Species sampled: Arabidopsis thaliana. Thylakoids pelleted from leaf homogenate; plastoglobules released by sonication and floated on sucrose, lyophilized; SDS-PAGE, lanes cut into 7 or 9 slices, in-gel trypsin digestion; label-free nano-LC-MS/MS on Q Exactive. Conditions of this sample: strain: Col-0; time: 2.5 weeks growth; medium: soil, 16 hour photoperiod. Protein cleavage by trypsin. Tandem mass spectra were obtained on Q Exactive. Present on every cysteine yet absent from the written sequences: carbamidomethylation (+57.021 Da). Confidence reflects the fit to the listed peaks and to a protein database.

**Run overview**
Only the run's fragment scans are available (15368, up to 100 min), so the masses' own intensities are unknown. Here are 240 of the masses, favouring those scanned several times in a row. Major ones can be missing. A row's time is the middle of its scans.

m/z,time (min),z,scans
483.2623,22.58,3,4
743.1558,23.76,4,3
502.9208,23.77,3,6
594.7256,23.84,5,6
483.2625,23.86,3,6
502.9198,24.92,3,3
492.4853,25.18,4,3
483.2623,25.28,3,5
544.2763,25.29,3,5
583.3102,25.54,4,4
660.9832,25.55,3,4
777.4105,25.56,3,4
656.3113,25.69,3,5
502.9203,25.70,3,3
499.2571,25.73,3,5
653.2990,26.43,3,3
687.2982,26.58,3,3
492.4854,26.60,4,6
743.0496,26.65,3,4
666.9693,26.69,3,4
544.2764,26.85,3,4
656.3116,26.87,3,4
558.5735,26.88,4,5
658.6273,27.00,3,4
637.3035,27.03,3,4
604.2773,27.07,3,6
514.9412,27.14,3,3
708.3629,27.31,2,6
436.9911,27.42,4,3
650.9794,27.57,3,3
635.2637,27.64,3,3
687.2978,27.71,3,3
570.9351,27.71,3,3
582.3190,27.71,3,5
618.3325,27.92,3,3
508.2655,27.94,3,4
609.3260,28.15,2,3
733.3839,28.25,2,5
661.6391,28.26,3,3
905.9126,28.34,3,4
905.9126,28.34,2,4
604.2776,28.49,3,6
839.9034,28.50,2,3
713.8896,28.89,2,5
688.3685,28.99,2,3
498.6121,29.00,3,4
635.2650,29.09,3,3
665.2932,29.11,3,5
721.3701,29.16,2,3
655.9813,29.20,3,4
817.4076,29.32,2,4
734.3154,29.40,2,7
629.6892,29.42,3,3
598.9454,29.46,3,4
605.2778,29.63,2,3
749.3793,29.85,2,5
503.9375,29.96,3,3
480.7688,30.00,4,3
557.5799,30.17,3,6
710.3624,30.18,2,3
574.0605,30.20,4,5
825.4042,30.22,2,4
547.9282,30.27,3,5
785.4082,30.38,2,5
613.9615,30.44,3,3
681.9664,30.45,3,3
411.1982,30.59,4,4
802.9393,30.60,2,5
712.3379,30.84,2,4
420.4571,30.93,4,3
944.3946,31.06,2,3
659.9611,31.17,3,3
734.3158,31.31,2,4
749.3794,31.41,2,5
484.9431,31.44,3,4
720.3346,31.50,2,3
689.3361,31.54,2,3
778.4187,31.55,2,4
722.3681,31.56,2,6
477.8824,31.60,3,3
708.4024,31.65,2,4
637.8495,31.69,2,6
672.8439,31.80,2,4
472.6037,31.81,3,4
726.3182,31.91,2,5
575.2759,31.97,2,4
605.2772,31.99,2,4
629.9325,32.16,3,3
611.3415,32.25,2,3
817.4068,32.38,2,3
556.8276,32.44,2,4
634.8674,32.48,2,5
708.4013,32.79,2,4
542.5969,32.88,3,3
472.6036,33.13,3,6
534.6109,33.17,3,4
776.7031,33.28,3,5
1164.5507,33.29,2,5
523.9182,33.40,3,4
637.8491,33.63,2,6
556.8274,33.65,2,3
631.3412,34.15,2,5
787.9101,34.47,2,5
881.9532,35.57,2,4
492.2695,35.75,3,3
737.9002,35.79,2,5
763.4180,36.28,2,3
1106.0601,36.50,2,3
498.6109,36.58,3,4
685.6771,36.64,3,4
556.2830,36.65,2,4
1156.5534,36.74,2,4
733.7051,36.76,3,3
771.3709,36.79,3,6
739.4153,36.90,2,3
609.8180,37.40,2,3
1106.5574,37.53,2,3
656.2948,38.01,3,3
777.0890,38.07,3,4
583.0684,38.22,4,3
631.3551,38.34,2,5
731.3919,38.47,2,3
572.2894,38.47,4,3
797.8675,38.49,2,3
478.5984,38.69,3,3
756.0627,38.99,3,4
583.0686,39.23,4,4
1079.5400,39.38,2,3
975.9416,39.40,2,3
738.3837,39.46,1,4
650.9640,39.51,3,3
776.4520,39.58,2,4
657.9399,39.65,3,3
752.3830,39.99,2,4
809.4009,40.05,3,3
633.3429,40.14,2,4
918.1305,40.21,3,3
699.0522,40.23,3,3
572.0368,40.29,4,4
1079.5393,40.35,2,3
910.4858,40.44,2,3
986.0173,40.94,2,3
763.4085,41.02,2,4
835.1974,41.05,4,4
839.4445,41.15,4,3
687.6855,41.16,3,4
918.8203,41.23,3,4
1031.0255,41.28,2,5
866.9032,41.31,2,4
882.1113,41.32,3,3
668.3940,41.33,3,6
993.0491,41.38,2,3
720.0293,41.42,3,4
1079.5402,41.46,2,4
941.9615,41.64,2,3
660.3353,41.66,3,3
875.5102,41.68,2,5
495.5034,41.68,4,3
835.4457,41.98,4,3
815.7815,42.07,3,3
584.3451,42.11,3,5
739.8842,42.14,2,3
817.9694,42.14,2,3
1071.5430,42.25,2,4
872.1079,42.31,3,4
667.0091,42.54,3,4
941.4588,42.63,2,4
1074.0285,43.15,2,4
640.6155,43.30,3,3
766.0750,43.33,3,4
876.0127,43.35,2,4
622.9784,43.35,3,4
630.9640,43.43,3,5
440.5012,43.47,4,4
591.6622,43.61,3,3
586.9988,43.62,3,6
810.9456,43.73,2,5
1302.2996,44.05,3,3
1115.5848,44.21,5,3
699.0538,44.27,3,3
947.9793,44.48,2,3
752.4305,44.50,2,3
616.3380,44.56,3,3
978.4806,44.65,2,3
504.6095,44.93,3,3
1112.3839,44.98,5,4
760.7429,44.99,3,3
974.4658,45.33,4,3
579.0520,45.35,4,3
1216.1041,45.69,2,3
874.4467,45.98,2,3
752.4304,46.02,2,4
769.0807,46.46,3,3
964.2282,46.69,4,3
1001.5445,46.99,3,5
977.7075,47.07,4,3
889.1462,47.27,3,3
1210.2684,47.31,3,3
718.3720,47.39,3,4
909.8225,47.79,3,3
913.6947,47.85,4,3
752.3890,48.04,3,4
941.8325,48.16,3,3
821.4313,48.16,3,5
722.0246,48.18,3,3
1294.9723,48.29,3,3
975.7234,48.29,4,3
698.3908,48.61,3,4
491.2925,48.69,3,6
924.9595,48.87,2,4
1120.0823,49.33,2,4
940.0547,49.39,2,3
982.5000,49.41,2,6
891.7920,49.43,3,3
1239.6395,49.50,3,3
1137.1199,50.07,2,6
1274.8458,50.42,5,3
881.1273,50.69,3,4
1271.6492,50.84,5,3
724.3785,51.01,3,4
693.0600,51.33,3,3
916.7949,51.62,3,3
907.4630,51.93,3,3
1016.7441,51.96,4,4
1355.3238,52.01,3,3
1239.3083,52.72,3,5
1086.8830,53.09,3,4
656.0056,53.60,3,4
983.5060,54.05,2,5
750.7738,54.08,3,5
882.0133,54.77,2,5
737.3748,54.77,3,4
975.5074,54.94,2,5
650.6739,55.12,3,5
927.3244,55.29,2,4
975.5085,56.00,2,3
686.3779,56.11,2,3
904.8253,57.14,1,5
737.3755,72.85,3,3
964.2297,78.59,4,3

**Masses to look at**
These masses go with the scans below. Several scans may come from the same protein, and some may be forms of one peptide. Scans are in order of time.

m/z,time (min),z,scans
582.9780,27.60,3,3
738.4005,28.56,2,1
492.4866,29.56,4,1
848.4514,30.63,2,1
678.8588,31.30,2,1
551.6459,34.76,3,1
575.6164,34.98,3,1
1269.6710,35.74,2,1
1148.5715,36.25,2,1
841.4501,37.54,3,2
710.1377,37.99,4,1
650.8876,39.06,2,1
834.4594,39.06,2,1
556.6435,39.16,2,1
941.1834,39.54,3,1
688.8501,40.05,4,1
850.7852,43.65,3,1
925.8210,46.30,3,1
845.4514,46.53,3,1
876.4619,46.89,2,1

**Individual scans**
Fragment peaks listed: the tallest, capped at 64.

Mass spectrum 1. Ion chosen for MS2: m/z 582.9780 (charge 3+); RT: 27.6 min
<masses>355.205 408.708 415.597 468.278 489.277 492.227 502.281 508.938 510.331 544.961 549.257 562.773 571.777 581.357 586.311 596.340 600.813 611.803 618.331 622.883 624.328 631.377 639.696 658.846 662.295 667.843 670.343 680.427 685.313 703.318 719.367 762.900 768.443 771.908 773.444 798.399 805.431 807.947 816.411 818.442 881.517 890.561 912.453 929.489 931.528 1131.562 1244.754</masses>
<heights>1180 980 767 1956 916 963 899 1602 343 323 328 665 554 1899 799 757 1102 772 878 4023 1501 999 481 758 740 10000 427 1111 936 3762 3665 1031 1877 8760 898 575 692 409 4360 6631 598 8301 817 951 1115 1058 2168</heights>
Fragment annotation: 489.277 [y4], 618.331 [y5 +E], 719.367 [y6 +T], 818.442 [y7 +V], 931.528 [y8 +I], 805.431 [y15(2+)], 492.227 [b5], 703.318 [b7 +PN], 816.411 [b8 +L], 408.708 [b8(2+)], 929.489 [b9 +I], 685.313 [b7-18], 798.399 [b8-18], 912.453 [b9-17]
Proposed sequence: HPDAAPNLIVTEAKDR
Probability: 99%
From: Protoporphyrinogen oxidase 1, chloroplastic (PPOX1, P55826)

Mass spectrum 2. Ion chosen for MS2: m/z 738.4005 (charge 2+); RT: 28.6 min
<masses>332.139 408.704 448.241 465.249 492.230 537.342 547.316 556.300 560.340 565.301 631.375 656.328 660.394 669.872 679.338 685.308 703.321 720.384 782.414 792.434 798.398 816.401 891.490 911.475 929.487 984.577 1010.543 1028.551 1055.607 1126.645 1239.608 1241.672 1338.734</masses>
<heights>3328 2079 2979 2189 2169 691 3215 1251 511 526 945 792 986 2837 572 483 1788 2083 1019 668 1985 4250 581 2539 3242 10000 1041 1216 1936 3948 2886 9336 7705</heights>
Compared with scan 1, this peptide measures about 271.13 Da lighter. The peaks in common include scan 1's b5, b7, b8, b8(2+) and b9. Moved by the same mass, divided by the ion's charge: that scan's y6 to 448.241 (y4 here), y7 to 547.316 (y5 here), y8 to 660.394 (y6 here), y15(2+) to 669.872 (y13(2+) here).
Fragment annotation: 448.241 [y4], 547.316 [y5 +V], 660.394 [y6 +I], 984.577 [y9 +PNL], 1055.607 [y10 +A], 1126.645 [y11 +A], 1241.672 [y12 +D], 1338.734 [y13 +P], 669.872 [y13(2+)], 492.230 [b5], 703.321 [b7 +PN], 816.401 [b8 +L], 408.704 [b8(2+)], 929.487 [b9 +I], 465.249 [b9(2+)], 1028.551 [b10 +V], 565.301 [b11(2+) +T], 332.139 [b3-18], 685.308 [b7-18], 798.398 [b8-18], 911.475 [b9-18], 1010.543 [b10-18], 556.300 [b11-18(2+)], 656.328 [b13-18(2+)], 537.342 [PNLIV internal]
Proposed sequence: HPDAAPNLIVTEAK
Probability: 99%
From: Protoporphyrinogen oxidase 1, chloroplastic (PPOX1, P55826)

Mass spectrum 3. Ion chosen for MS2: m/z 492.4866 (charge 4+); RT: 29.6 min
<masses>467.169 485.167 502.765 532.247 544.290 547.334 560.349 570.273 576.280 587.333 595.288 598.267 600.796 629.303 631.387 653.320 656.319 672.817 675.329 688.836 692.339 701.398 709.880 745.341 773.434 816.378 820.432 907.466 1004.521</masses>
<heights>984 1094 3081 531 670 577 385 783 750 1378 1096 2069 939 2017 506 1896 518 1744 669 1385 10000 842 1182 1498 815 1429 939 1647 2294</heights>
Fragment annotation: 595.288 [y5], 692.339 [y6 +P], 820.432 [y7 +K], 907.466 [y8 +S], 1004.521 [y9 +P], 502.765 [y9(2+)], 576.280 [y10(2+) +M(+15.99)], 598.267 [b5], 745.341 [b6 +F], 816.378 [b7 +A], 467.169 [b4-18], 629.303 [b11-18(2+)], 570.273 [a5]
Proposed sequence: EHSMIFAM(+15.99)PSKPGEFSR
Probability: 99%
From: 15-cis-phytoene desaturase, chloroplastic/chromoplastic (PDS, Q07356)

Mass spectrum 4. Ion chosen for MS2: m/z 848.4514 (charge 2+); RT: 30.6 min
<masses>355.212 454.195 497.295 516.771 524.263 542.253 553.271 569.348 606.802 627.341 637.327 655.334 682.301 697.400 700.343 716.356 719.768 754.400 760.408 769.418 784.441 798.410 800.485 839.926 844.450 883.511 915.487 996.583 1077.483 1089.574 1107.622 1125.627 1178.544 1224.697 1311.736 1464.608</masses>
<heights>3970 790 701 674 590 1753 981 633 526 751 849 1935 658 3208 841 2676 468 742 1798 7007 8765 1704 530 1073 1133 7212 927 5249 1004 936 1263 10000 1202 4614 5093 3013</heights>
Fragment annotation: 355.212 [y3 +HAK], 569.348 [y5 +TI], 697.400 [y7 +GA], 784.441 [y8 +S], 883.511 [y9 +V], 996.583 [y10 +L], 1125.627 [y11 +E], 1224.697 [y12 +V], 1311.736 [y13 +S], 769.418 [y15(2+) +PE], 1107.622 [y11-18], 760.408 [y15-18(2+)], 454.195 [b5-18], 553.271 [b6-18], 682.301 [b7-18], 839.926 [precursor-17(2+)], 655.334 [PESVEL internal]
Proposed sequence: GTPESVELVSGATIHAK
Probability: 99%
From: Cytochrome P450 97B3, chloroplastic (CYP97B3, O23365)

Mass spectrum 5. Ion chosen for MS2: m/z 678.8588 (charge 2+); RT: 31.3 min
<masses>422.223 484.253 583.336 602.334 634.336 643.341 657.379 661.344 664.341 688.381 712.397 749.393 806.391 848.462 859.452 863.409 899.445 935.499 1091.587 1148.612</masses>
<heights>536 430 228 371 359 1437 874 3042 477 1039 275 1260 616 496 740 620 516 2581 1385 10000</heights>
Fragment annotation: no assignments
Proposed sequence: unassigned

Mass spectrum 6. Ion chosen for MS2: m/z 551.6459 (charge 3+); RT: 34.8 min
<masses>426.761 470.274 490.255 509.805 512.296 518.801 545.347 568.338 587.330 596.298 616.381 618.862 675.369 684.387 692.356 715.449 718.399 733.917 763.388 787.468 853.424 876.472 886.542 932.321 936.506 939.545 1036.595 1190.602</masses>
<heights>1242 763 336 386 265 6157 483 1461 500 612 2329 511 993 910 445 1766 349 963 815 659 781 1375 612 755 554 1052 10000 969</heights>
Fragment annotation: 545.347 [y5], 616.381 [y6 +A], 715.449 [y7 +V], 426.761 [y8(2+) +H], 939.545 [y9 +S], 470.274 [y9(2+)], 1036.595 [y10 +P], 518.801 [y10(2+)], 568.338 [y11(2+) +V], 618.862 [y12(2+) +T], 684.387 [y13(2+) +M], 733.917 [y14(2+) +V], 509.805 [y10-18(2+)], 675.369 [y13-18(2+)]
Proposed sequence: SVVMTVPSHVASGLLR
Probability: 99%
From: Protoporphyrinogen oxidase 1, chloroplastic (PPOX1, P55826)

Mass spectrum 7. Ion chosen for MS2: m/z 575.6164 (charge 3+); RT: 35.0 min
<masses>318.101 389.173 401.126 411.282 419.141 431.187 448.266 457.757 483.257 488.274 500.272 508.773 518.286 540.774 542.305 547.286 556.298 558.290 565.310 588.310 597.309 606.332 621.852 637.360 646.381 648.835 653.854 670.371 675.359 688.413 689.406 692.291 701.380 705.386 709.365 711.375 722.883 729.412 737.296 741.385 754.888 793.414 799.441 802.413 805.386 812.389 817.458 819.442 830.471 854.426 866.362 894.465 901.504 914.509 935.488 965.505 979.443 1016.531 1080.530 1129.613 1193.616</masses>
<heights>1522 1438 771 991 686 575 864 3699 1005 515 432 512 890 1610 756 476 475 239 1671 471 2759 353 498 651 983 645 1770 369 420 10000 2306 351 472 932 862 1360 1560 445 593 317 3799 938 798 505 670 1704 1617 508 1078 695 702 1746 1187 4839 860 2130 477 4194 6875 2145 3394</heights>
Fragment annotation: 518.286 [y4], 646.381 [y5 +K], 793.414 [y6 +M(+15.99)], 894.465 [y7 +T], 965.505 [y8 +A], 483.257 [y8(2+)], 1080.530 [y9 +D], 540.774 [y9(2+)], 1193.616 [y10 +I], 597.309 [y10(2+)], 653.854 [y11(2+) +I], 711.375 [y12(2+) +D], 754.888 [y13(2+) +S], 812.389 [y14(2+) +D], 419.141 [b4], 500.272 [y4-18], 830.471 [y7-64], 901.504 [y8-64], 1016.531 [y9-64], 508.773 [y9-64(2+)], 1129.613 [y10-64], 565.310 [y10-64(2+)], 588.310 [y10-18(2+)], 621.852 [y11-64(2+)], 722.883 [y13-64(2+)], 401.126 [b4-18]
Proposed sequence: TDSDIIDATM(+15.99)KELEK
Probability: 99%
From: 15-cis-phytoene desaturase, chloroplastic/chromoplastic (PDS, Q07356)

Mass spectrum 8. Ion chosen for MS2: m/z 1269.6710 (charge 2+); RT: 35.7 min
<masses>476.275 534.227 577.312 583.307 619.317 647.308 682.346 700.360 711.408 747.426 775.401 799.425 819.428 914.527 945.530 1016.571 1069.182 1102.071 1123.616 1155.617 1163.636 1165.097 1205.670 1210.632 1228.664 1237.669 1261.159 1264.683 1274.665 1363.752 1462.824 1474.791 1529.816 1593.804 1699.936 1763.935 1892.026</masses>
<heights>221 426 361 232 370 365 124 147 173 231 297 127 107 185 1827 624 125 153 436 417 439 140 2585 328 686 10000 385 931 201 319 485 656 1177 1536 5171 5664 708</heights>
Fragment annotation: 476.275 [y4], 577.312 [y5 +T], 747.426 [y7 +GL], 945.530 [y9 +PT], 1016.571 [y10 +A], 1163.636 [y11 +F], 1264.683 [y12 +T], 1363.752 [y13 +V], 1462.824 [y14 +V], 1763.935 [y17 +PGM(+15.99)], 1892.026 [y18 +K], 1155.617 [y22(2+)], 534.227 [b5], 647.308 [b6 +I], 775.401 [b7 +K], 1274.665 [b12], 1593.804 [b15 +TFA], 1699.936 [y17-64], 1123.616 [y22-64(2+)], 711.408 [b7-64], 1529.816 [b15-64], 619.317 [a6], 1237.669 [precursor-64(2+)], 1261.159 [precursor-17(2+)]
Proposed sequence: VETGM(+15.99)IKPGM(+15.99)VVTFAPTGLTTEVK
Probability: 99%
From: Elongation factor 1-alpha 1 (A1, P0DH99)

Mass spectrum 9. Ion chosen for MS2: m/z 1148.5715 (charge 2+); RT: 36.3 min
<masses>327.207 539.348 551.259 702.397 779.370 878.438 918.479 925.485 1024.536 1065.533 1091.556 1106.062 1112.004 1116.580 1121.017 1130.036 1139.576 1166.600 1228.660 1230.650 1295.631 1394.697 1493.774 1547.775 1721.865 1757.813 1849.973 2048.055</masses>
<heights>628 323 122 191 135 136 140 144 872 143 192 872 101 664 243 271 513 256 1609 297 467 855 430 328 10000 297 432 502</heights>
Fragment annotation: 702.397 [y6], 918.479 [y8 +SE], 1065.533 [y9 +F], 1166.600 [y10 +T], 1295.631 [y11 +E], 1394.697 [y12 +V], 1493.774 [y13 +V], 1721.865 [y15 +PM], 1849.973 [y16 +K], 925.485 [y16(2+)], 2048.055 [y18 +PT], 1024.536 [y18(2+)], 1757.813 [b15], 1116.580 [precursor-64(2+)], 1139.576 [precursor-18(2+)]
Proposed sequence: M(+15.99)TPTKPMVVETFSEYPPLGR
Probability: 99%
From: Elongation factor 1-alpha 1 (A1, P0DH99)

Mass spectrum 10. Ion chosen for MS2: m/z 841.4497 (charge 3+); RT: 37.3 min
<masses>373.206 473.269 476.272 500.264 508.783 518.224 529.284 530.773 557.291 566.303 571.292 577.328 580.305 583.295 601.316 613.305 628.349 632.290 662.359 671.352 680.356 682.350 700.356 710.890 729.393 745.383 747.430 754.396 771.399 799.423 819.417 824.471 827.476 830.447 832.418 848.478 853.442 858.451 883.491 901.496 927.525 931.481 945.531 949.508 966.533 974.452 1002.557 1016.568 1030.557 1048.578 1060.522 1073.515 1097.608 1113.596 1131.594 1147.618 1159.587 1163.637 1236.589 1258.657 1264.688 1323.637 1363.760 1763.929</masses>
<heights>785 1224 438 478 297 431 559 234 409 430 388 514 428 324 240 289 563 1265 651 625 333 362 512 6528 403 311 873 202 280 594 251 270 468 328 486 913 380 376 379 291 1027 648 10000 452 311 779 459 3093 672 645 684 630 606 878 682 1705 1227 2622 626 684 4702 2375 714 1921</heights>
Against scan 8, this peptide measures about 16.00 Da lighter. The peaks in common include scan 8's y4, y7, y9, y10, y11, y12, y13 and y17. Shifted by that mass, divided by the ion's charge: scan 8's b5 to 518.224, b12 to 1258.657, y22(2+) to 1147.618.
Fragment annotation: 476.272 [y4], 577.328 [y5 +T], 747.430 [y7 +GL], 848.478 [y8 +T], 945.531 [y9 +P], 473.269 [y9(2+)], 1016.568 [y10 +A], 508.783 [y10(2+)], 1163.637 [y11 +F], 1264.688 [y12 +T], 1363.760 [y13 +V], 1763.929 [y17], 1147.618 [y22(2+)], 518.224 [b5], 1060.522 [b10], 530.773 [b10(2+)], 1159.587 [b11 +V], 580.305 [b11(2+)], 1258.657 [b12 +V], 680.356 [b13(2+) +T], 927.525 [y9-18], 613.305 [b6-18], 571.292 [b11-18(2+)], 671.352 [b13-18(2+)], 745.383 [b14-17(2+)], 1131.594 [a11]
Proposed sequence: VETGMIKPGM(+15.99)VVTFAPTGLTTEVK
Probability: 99%
From: Elongation factor 1-alpha 1 (A1, P0DH99)

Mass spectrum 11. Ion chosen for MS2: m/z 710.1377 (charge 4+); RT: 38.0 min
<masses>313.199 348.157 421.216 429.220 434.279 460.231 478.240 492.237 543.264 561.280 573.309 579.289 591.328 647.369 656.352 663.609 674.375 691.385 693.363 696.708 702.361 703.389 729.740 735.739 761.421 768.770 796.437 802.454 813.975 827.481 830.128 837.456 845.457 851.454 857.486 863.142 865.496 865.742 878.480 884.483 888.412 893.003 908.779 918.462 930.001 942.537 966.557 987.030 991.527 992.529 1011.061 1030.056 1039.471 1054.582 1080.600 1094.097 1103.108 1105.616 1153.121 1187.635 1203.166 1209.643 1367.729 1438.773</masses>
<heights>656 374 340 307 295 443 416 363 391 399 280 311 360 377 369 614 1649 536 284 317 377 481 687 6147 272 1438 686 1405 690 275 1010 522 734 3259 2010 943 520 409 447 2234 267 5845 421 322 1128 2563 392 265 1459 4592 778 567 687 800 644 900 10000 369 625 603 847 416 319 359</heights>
Fragment annotation: 761.421 [y8], 1187.635 [y12], 813.975 [y16(2+)], 857.486 [y17(2+) +S], 893.003 [y18(2+) +A], 942.537 [y19(2+) +V], 1011.061 [y20(2+) +H], 1054.582 [y21(2+) +S], 703.389 [y21(3+)], 1103.108 [y22(2+) +P], 735.739 [y22(3+)], 768.770 [y23(3+) +V], 1203.166 [y24(2+) +T], 802.454 [y24(3+)], 851.454 [y25(3+) +M(+15.99)], 884.483 [y26(3+) +V], 1094.097 [y22-18(2+)], 1030.056 [b20-18(2+)], 579.289 [PSHVAS internal]
Proposed sequence: SVVM(+15.99)TVPSHVASGLLRPLSESAANALSK
Probability: 99%
From: Protoporphyrinogen oxidase 1, chloroplastic (PPOX1, P55826)

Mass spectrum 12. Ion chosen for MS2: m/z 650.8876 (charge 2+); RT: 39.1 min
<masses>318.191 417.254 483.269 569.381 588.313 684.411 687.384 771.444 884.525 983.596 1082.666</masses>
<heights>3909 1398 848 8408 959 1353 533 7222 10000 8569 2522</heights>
Fragment annotation: 569.381 [y5], 684.411 [y6 +D], 771.444 [y7 +S], 884.525 [y8 +I], 983.596 [y9 +V], 1082.666 [y10 +V], 417.254 [b4]
Proposed sequence: AFVVISDPIIAR
Probability: 99%
From: Cytochrome P450 97B3, chloroplastic (CYP97B3, O23365)

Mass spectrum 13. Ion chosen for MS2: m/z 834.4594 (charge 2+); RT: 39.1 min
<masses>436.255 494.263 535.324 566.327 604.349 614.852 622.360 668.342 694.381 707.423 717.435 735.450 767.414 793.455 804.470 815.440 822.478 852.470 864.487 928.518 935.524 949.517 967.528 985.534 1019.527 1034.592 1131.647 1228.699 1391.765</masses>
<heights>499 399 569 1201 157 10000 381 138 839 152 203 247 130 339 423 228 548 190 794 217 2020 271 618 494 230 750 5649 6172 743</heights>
Fragment annotation: 494.263 [y4], 694.381 [y6 +SI], 793.455 [y7 +V], 864.487 [y8 +A], 935.524 [y9 +A], 1034.592 [y10 +V], 1131.647 [y11 +P], 566.327 [y11(2+)], 1228.699 [y12 +P], 614.852 [y12(2+)], 1391.765 [y13 +Y], 436.255 [PPVAA internal], 535.324 [PPVAAV internal]
Proposed sequence: LYYPPVAAVSISYPK
Probability: 99%
From: Protoporphyrinogen oxidase 1, chloroplastic (PPOX1, P55826)

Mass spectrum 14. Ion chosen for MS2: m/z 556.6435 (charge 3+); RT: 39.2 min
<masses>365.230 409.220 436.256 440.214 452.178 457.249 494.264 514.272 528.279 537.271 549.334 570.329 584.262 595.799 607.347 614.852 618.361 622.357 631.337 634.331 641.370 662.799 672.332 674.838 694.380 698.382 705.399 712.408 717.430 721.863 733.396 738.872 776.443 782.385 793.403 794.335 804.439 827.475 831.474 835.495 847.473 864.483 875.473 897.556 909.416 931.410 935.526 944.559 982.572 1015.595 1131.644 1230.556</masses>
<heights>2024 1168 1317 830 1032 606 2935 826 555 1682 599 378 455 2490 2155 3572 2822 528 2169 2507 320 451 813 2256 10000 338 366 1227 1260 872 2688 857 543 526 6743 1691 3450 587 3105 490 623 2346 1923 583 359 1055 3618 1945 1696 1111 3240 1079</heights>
Same neutral mass as scan 13, at another charge and at about the same time. Shared peaks include scan 13's y4, y6, y8, y9, y11 and y12(2+).
Fragment annotation: 494.264 [y4], 607.347 [y5 +I], 694.380 [y6 +S], 864.483 [y8 +AV], 935.526 [y9 +A], 1131.644 [y11 +PV], 614.852 [y12(2+) +P], 440.214 [b3 +LYY], 537.271 [b4 +P], 634.331 [b5 +P], 733.396 [b6 +V], 804.439 [b7 +A], 875.473 [b8 +A], 847.473 [y8-17], 705.399 [a6], 776.443 [a7], 436.256 [PPVAA internal], 457.249 [YPPV internal]
Proposed sequence: LYYPPVAAVSISYPK
Probability: 99%
From: Protoporphyrinogen oxidase 1, chloroplastic (PPOX1, P55826)

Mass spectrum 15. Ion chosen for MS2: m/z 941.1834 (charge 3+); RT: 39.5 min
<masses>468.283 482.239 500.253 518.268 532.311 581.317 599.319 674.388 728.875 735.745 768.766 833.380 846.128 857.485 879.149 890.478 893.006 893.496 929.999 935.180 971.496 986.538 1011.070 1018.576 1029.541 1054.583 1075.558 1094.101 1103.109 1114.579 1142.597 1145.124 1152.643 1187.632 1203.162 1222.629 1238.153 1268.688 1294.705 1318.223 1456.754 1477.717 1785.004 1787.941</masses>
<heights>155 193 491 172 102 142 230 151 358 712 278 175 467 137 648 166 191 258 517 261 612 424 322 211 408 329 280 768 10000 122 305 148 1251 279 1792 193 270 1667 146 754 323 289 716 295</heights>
Against scan 11, the neutral mass is about 15.99 Da lighter. The peaks in common include that scan's y12, y17(2+), y18(2+), y20(2+), y21(2+), y22(2+) and y24(2+). Shifted by that mass, divided by the ion's charge: that scan's y25(3+) to 846.128, y26(3+) to 879.149.
Fragment annotation: 532.311 [y5], 674.388 [y7 +AA], 1187.632 [y12], 857.485 [y17(2+)], 1785.004 [y18 +A], 893.006 [y18(2+)], 1011.070 [y20(2+) +HV], 1054.583 [y21(2+) +S], 1103.109 [y22(2+) +P], 1152.643 [y23(2+) +V], 1203.162 [y24(2+) +T], 1268.688 [y25(2+) +M], 846.128 [y25(3+)], 1318.223 [y26(2+) +V], 879.149 [y26(3+)], 518.268 [b5], 1238.153 [b25(2+)], 1294.705 [b26(2+) +L], 1094.101 [y22-18(2+)], 500.253 [b5-18], 599.319 [b6-18], 935.180 [precursor-18(3+)]
Proposed sequence: SVVMTVPSHVASGLLRPLSESAANALSK
Probability: 99%
From: Protoporphyrinogen oxidase 1, chloroplastic (PPOX1, P55826)

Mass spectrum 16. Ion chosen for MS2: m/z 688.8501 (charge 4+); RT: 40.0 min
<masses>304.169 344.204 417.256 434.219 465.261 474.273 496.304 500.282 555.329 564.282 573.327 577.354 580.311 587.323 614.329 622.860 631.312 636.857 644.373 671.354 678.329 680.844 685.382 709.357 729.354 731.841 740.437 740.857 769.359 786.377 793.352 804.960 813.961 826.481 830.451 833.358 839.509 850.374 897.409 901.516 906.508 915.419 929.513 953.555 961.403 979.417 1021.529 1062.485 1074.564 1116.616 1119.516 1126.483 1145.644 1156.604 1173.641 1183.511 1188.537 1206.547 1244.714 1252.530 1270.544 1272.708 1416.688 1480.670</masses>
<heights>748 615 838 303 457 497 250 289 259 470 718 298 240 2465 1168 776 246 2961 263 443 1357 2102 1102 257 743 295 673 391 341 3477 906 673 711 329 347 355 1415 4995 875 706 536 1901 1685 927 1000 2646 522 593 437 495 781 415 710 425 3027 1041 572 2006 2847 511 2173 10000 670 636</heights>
Fragment annotation: 304.169 [y2 +ER], 564.282 [y4 +M(+15.99)I], 678.329 [y5 +N], 793.352 [y6 +D], 850.374 [y7 +G], 979.417 [y8 +E], 1126.483 [y9 +F], 1183.511 [y10 +G], 1270.544 [y11 +S], 1480.670 [y13 +PI], 929.513 [b8], 465.261 [b8(2+)], 1173.641 [b10 +PF], 587.323 [b10(2+)], 1272.708 [b11 +V], 636.857 [b11(2+)], 685.382 [b12(2+) +P], 813.961 [b15(2+) +ISG], 500.282 [y4-64], 614.329 [y5-64], 729.354 [y6-64], 786.377 [y7-64], 833.358 [y7-17], 915.419 [y8-64], 961.403 [y8-18], 1062.485 [y9-64], 1119.516 [y10-64], 1206.547 [y11-64], 1252.530 [y11-18], 1416.688 [y13-64], 731.841 [y13-18(2+)], 1156.604 [b10-17], 901.516 [a8], 1145.644 [a10], 1244.714 [a11], 631.312 [PISGFE internal], 740.437 [PDK(+42.05)IPF internal]
Proposed sequence: VGYNPDK(+42.05)IPFVPISGFEGDNM(+15.99)IER
Probability: 80%
Other possibilities: anything else (prob. 20%)
From: Elongation factor 1-alpha 1 (A1, P0DH99), if the peptide is right

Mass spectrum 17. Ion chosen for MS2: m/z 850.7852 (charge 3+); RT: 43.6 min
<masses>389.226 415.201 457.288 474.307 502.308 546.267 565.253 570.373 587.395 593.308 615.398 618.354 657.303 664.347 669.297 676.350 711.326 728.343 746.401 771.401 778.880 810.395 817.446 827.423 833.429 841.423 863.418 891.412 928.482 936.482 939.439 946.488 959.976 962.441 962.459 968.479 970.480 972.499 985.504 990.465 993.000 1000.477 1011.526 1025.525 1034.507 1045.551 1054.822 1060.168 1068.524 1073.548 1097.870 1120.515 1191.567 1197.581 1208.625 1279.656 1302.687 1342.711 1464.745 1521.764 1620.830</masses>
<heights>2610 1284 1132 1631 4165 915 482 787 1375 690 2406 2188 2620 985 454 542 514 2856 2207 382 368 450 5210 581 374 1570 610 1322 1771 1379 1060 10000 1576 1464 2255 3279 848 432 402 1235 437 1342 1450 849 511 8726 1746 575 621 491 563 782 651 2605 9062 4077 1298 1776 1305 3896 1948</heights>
Fragment annotation: 618.354 [y6], 746.401 [y7 +Q], 817.446 [y8 +A], 946.488 [y9 +E], 1045.551 [y10 +V], 1208.625 [y11 +Y], 1279.656 [y12 +A], 1464.745 [y14 +GQ], 1521.764 [y15 +G], 1620.830 [y16 +V], 968.479 [y19(2+) +PAM(+15.99)], 389.226 [b4], 502.308 [b5 +L], 615.398 [b6 +L], 1342.711 [b14], 928.482 [y9-18], 1191.567 [y11-17], 936.482 [y19-64(2+)], 959.976 [y19-17(2+)], 474.307 [a5], 587.395 [a6], 415.201 [PAM(+15.99)V internal]
Proposed sequence: FAIGLLPAM(+15.99)VGGQAYVEAQDGLSVK
Probability: 99%
From: 15-cis-phytoene desaturase, chloroplastic/chromoplastic (PDS, Q07356)

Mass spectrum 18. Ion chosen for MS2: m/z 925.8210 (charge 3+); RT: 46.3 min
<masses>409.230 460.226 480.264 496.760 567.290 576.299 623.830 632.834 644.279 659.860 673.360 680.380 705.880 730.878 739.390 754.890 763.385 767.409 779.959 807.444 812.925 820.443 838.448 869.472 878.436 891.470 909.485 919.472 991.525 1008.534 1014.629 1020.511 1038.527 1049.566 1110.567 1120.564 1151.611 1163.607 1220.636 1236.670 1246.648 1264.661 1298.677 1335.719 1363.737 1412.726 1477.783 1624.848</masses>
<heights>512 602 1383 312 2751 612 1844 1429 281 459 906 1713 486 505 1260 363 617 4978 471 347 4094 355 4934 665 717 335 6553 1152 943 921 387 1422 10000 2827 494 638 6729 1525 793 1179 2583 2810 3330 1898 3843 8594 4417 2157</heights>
Fragment annotation: 409.230 [y3 +SFR], 480.264 [y4 +A], 567.290 [y5 +S], 680.380 [y6 +L], 767.409 [y7 +S], 838.448 [y8 +A], 909.485 [y9 +A], 1038.527 [y10 +E], 1151.611 [y11 +L], 576.299 [y11(2+)], 1298.677 [y12 +F], 1412.726 [y13 +N], 807.444 [b7], 1049.566 [b9 +LE], 1163.607 [b10 +N], 1264.661 [b11 +T], 632.834 [b11(2+)], 1363.737 [b12 +V], 1477.783 [b13 +N], 739.390 [b13(2+)], 1624.848 [b14 +F], 812.925 [b14(2+)], 869.472 [b15(2+) +L], 820.443 [y8-18], 891.470 [y9-18], 1020.511 [y10-18], 919.472 [y17-18(2+)], 1246.648 [b11-18], 623.830 [b11-18(2+)], 673.360 [b12-18(2+)], 730.878 [b13-17(2+)], 1236.670 [a11]
Proposed sequence: VDIPRPELENTVNFLEAASLSASFR
Probability: 99%
From: 15-cis-phytoene desaturase, chloroplastic/chromoplastic (PDS, Q07356)

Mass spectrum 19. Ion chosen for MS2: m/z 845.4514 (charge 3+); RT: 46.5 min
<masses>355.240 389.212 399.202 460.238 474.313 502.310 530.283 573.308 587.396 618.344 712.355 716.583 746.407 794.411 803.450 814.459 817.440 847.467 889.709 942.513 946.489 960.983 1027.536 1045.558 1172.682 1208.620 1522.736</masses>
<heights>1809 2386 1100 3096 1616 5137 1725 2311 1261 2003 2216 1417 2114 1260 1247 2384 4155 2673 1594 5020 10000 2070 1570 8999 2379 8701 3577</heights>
Relative to scan 17, this peptide measures about 16.00 Da lighter. The peaks in common include scan 17's b5, y6, y7, y8, y9, y10 and y11.
Fragment annotation: 618.344 [y6], 746.407 [y7 +Q], 817.440 [y8 +A], 946.489 [y9 +E], 1045.558 [y10 +V], 1208.620 [y11 +Y], 389.212 [b4], 502.310 [b5 +L], 1027.536 [y10-18], 474.313 [a5]
Proposed sequence: FAIGLLPAMVGGQAYVEAQDGLSVK
Probability: 90%
From: 15-cis-phytoene desaturase, chloroplastic/chromoplastic (PDS, Q07356)

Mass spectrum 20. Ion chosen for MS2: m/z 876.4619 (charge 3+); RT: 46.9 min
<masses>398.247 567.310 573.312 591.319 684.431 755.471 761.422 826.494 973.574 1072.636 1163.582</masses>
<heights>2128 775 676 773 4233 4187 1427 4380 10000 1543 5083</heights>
Fragment annotation: 684.431 [y6], 755.471 [y7 +A], 826.494 [y8 +A], 973.574 [y9 +F], 1072.636 [y10 +V]
Proposed sequence: SFLLTNGSTVEGDAYVFAAPVDILK
Probability: 60%
Other possibilities: anything else (prob. 40%)
From: 15-cis-phytoene desaturase, chloroplastic/chromoplastic (PDS, Q07356), if the peptide is right

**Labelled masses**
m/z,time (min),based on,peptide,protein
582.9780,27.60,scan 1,HPDAAPNLIVTEAKDR,PPOX1
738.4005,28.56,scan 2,HPDAAPNLIVTEAK,PPOX1
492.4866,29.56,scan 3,EHSMIFAM(+15.99)PSKPGEFSR,PDS
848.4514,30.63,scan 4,GTPESVELVSGATIHAK,CYP97B3
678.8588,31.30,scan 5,unlabelled,-
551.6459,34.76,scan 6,SVVMTVPSHVASGLLR,PPOX1
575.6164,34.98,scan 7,TDSDIIDATM(+15.99)KELEK,PDS
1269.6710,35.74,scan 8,VETGM(+15.99)IKPGM(+15.99)VVTFAPTGLTTEVK,A1
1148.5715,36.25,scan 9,M(+15.99)TPTKPMVVETFSEYPPLGR,A1
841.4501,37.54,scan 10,VETGMIKPGM(+15.99)VVTFAPTGLTTEVK,A1
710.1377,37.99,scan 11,SVVM(+15.99)TVPSHVASGLLRPLSESAANALSK,PPOX1
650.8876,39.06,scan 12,AFVVISDPIIAR,CYP97B3
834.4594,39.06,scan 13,LYYPPVAAVSISYPK,PPOX1
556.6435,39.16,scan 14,LYYPPVAAVSISYPK,PPOX1
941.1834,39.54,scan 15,SVVMTVPSHVASGLLRPLSESAANALSK,PPOX1
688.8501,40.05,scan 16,VGYNPDK(+42.05)IPFVPISGFEGDNM(+15.99)IER (uncertain),"A1, if the peptide is right"
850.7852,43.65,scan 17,FAIGLLPAM(+15.99)VGGQAYVEAQDGLSVK,PDS
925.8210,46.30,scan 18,VDIPRPELENTVNFLEAASLSASFR,PDS
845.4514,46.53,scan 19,FAIGLLPAMVGGQAYVEAQDGLSVK,PDS
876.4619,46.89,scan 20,SFLLTNGSTVEGDAYVFAAPVDILK (uncertain),"PDS, if the peptide is right"

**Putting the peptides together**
- Scans 1, 2, 6, 11, 13, 14 and 15: 5 peptides of Protoporphyrinogen oxidase 1, chloroplastic (PPOX1, P55826). These scans cover residues 79-94 and 332-374 of its 537 residues.
- Scans 3, 7, 17, 18 and 19: 4 peptides of 15-cis-phytoene desaturase, chloroplastic/chromoplastic (PDS, Q07356). These scans cover residues 60-84, 173-189, 221-245 and 452-466 of its 566 residues. Scan 20 may belong here too.
- Scans 4 and 12: 2 peptides of Cytochrome P450 97B3, chloroplastic (CYP97B3, O23365). These scans cover residues 122-133 and 552-568 of its 580 residues.
- Scans 8, 9 and 10: 2 peptides of Elongation factor 1-alpha 1 (A1, P0DH99). These scans cover residues 255-278 and 392-411 of its 449 residues. Scan 16 may belong here too.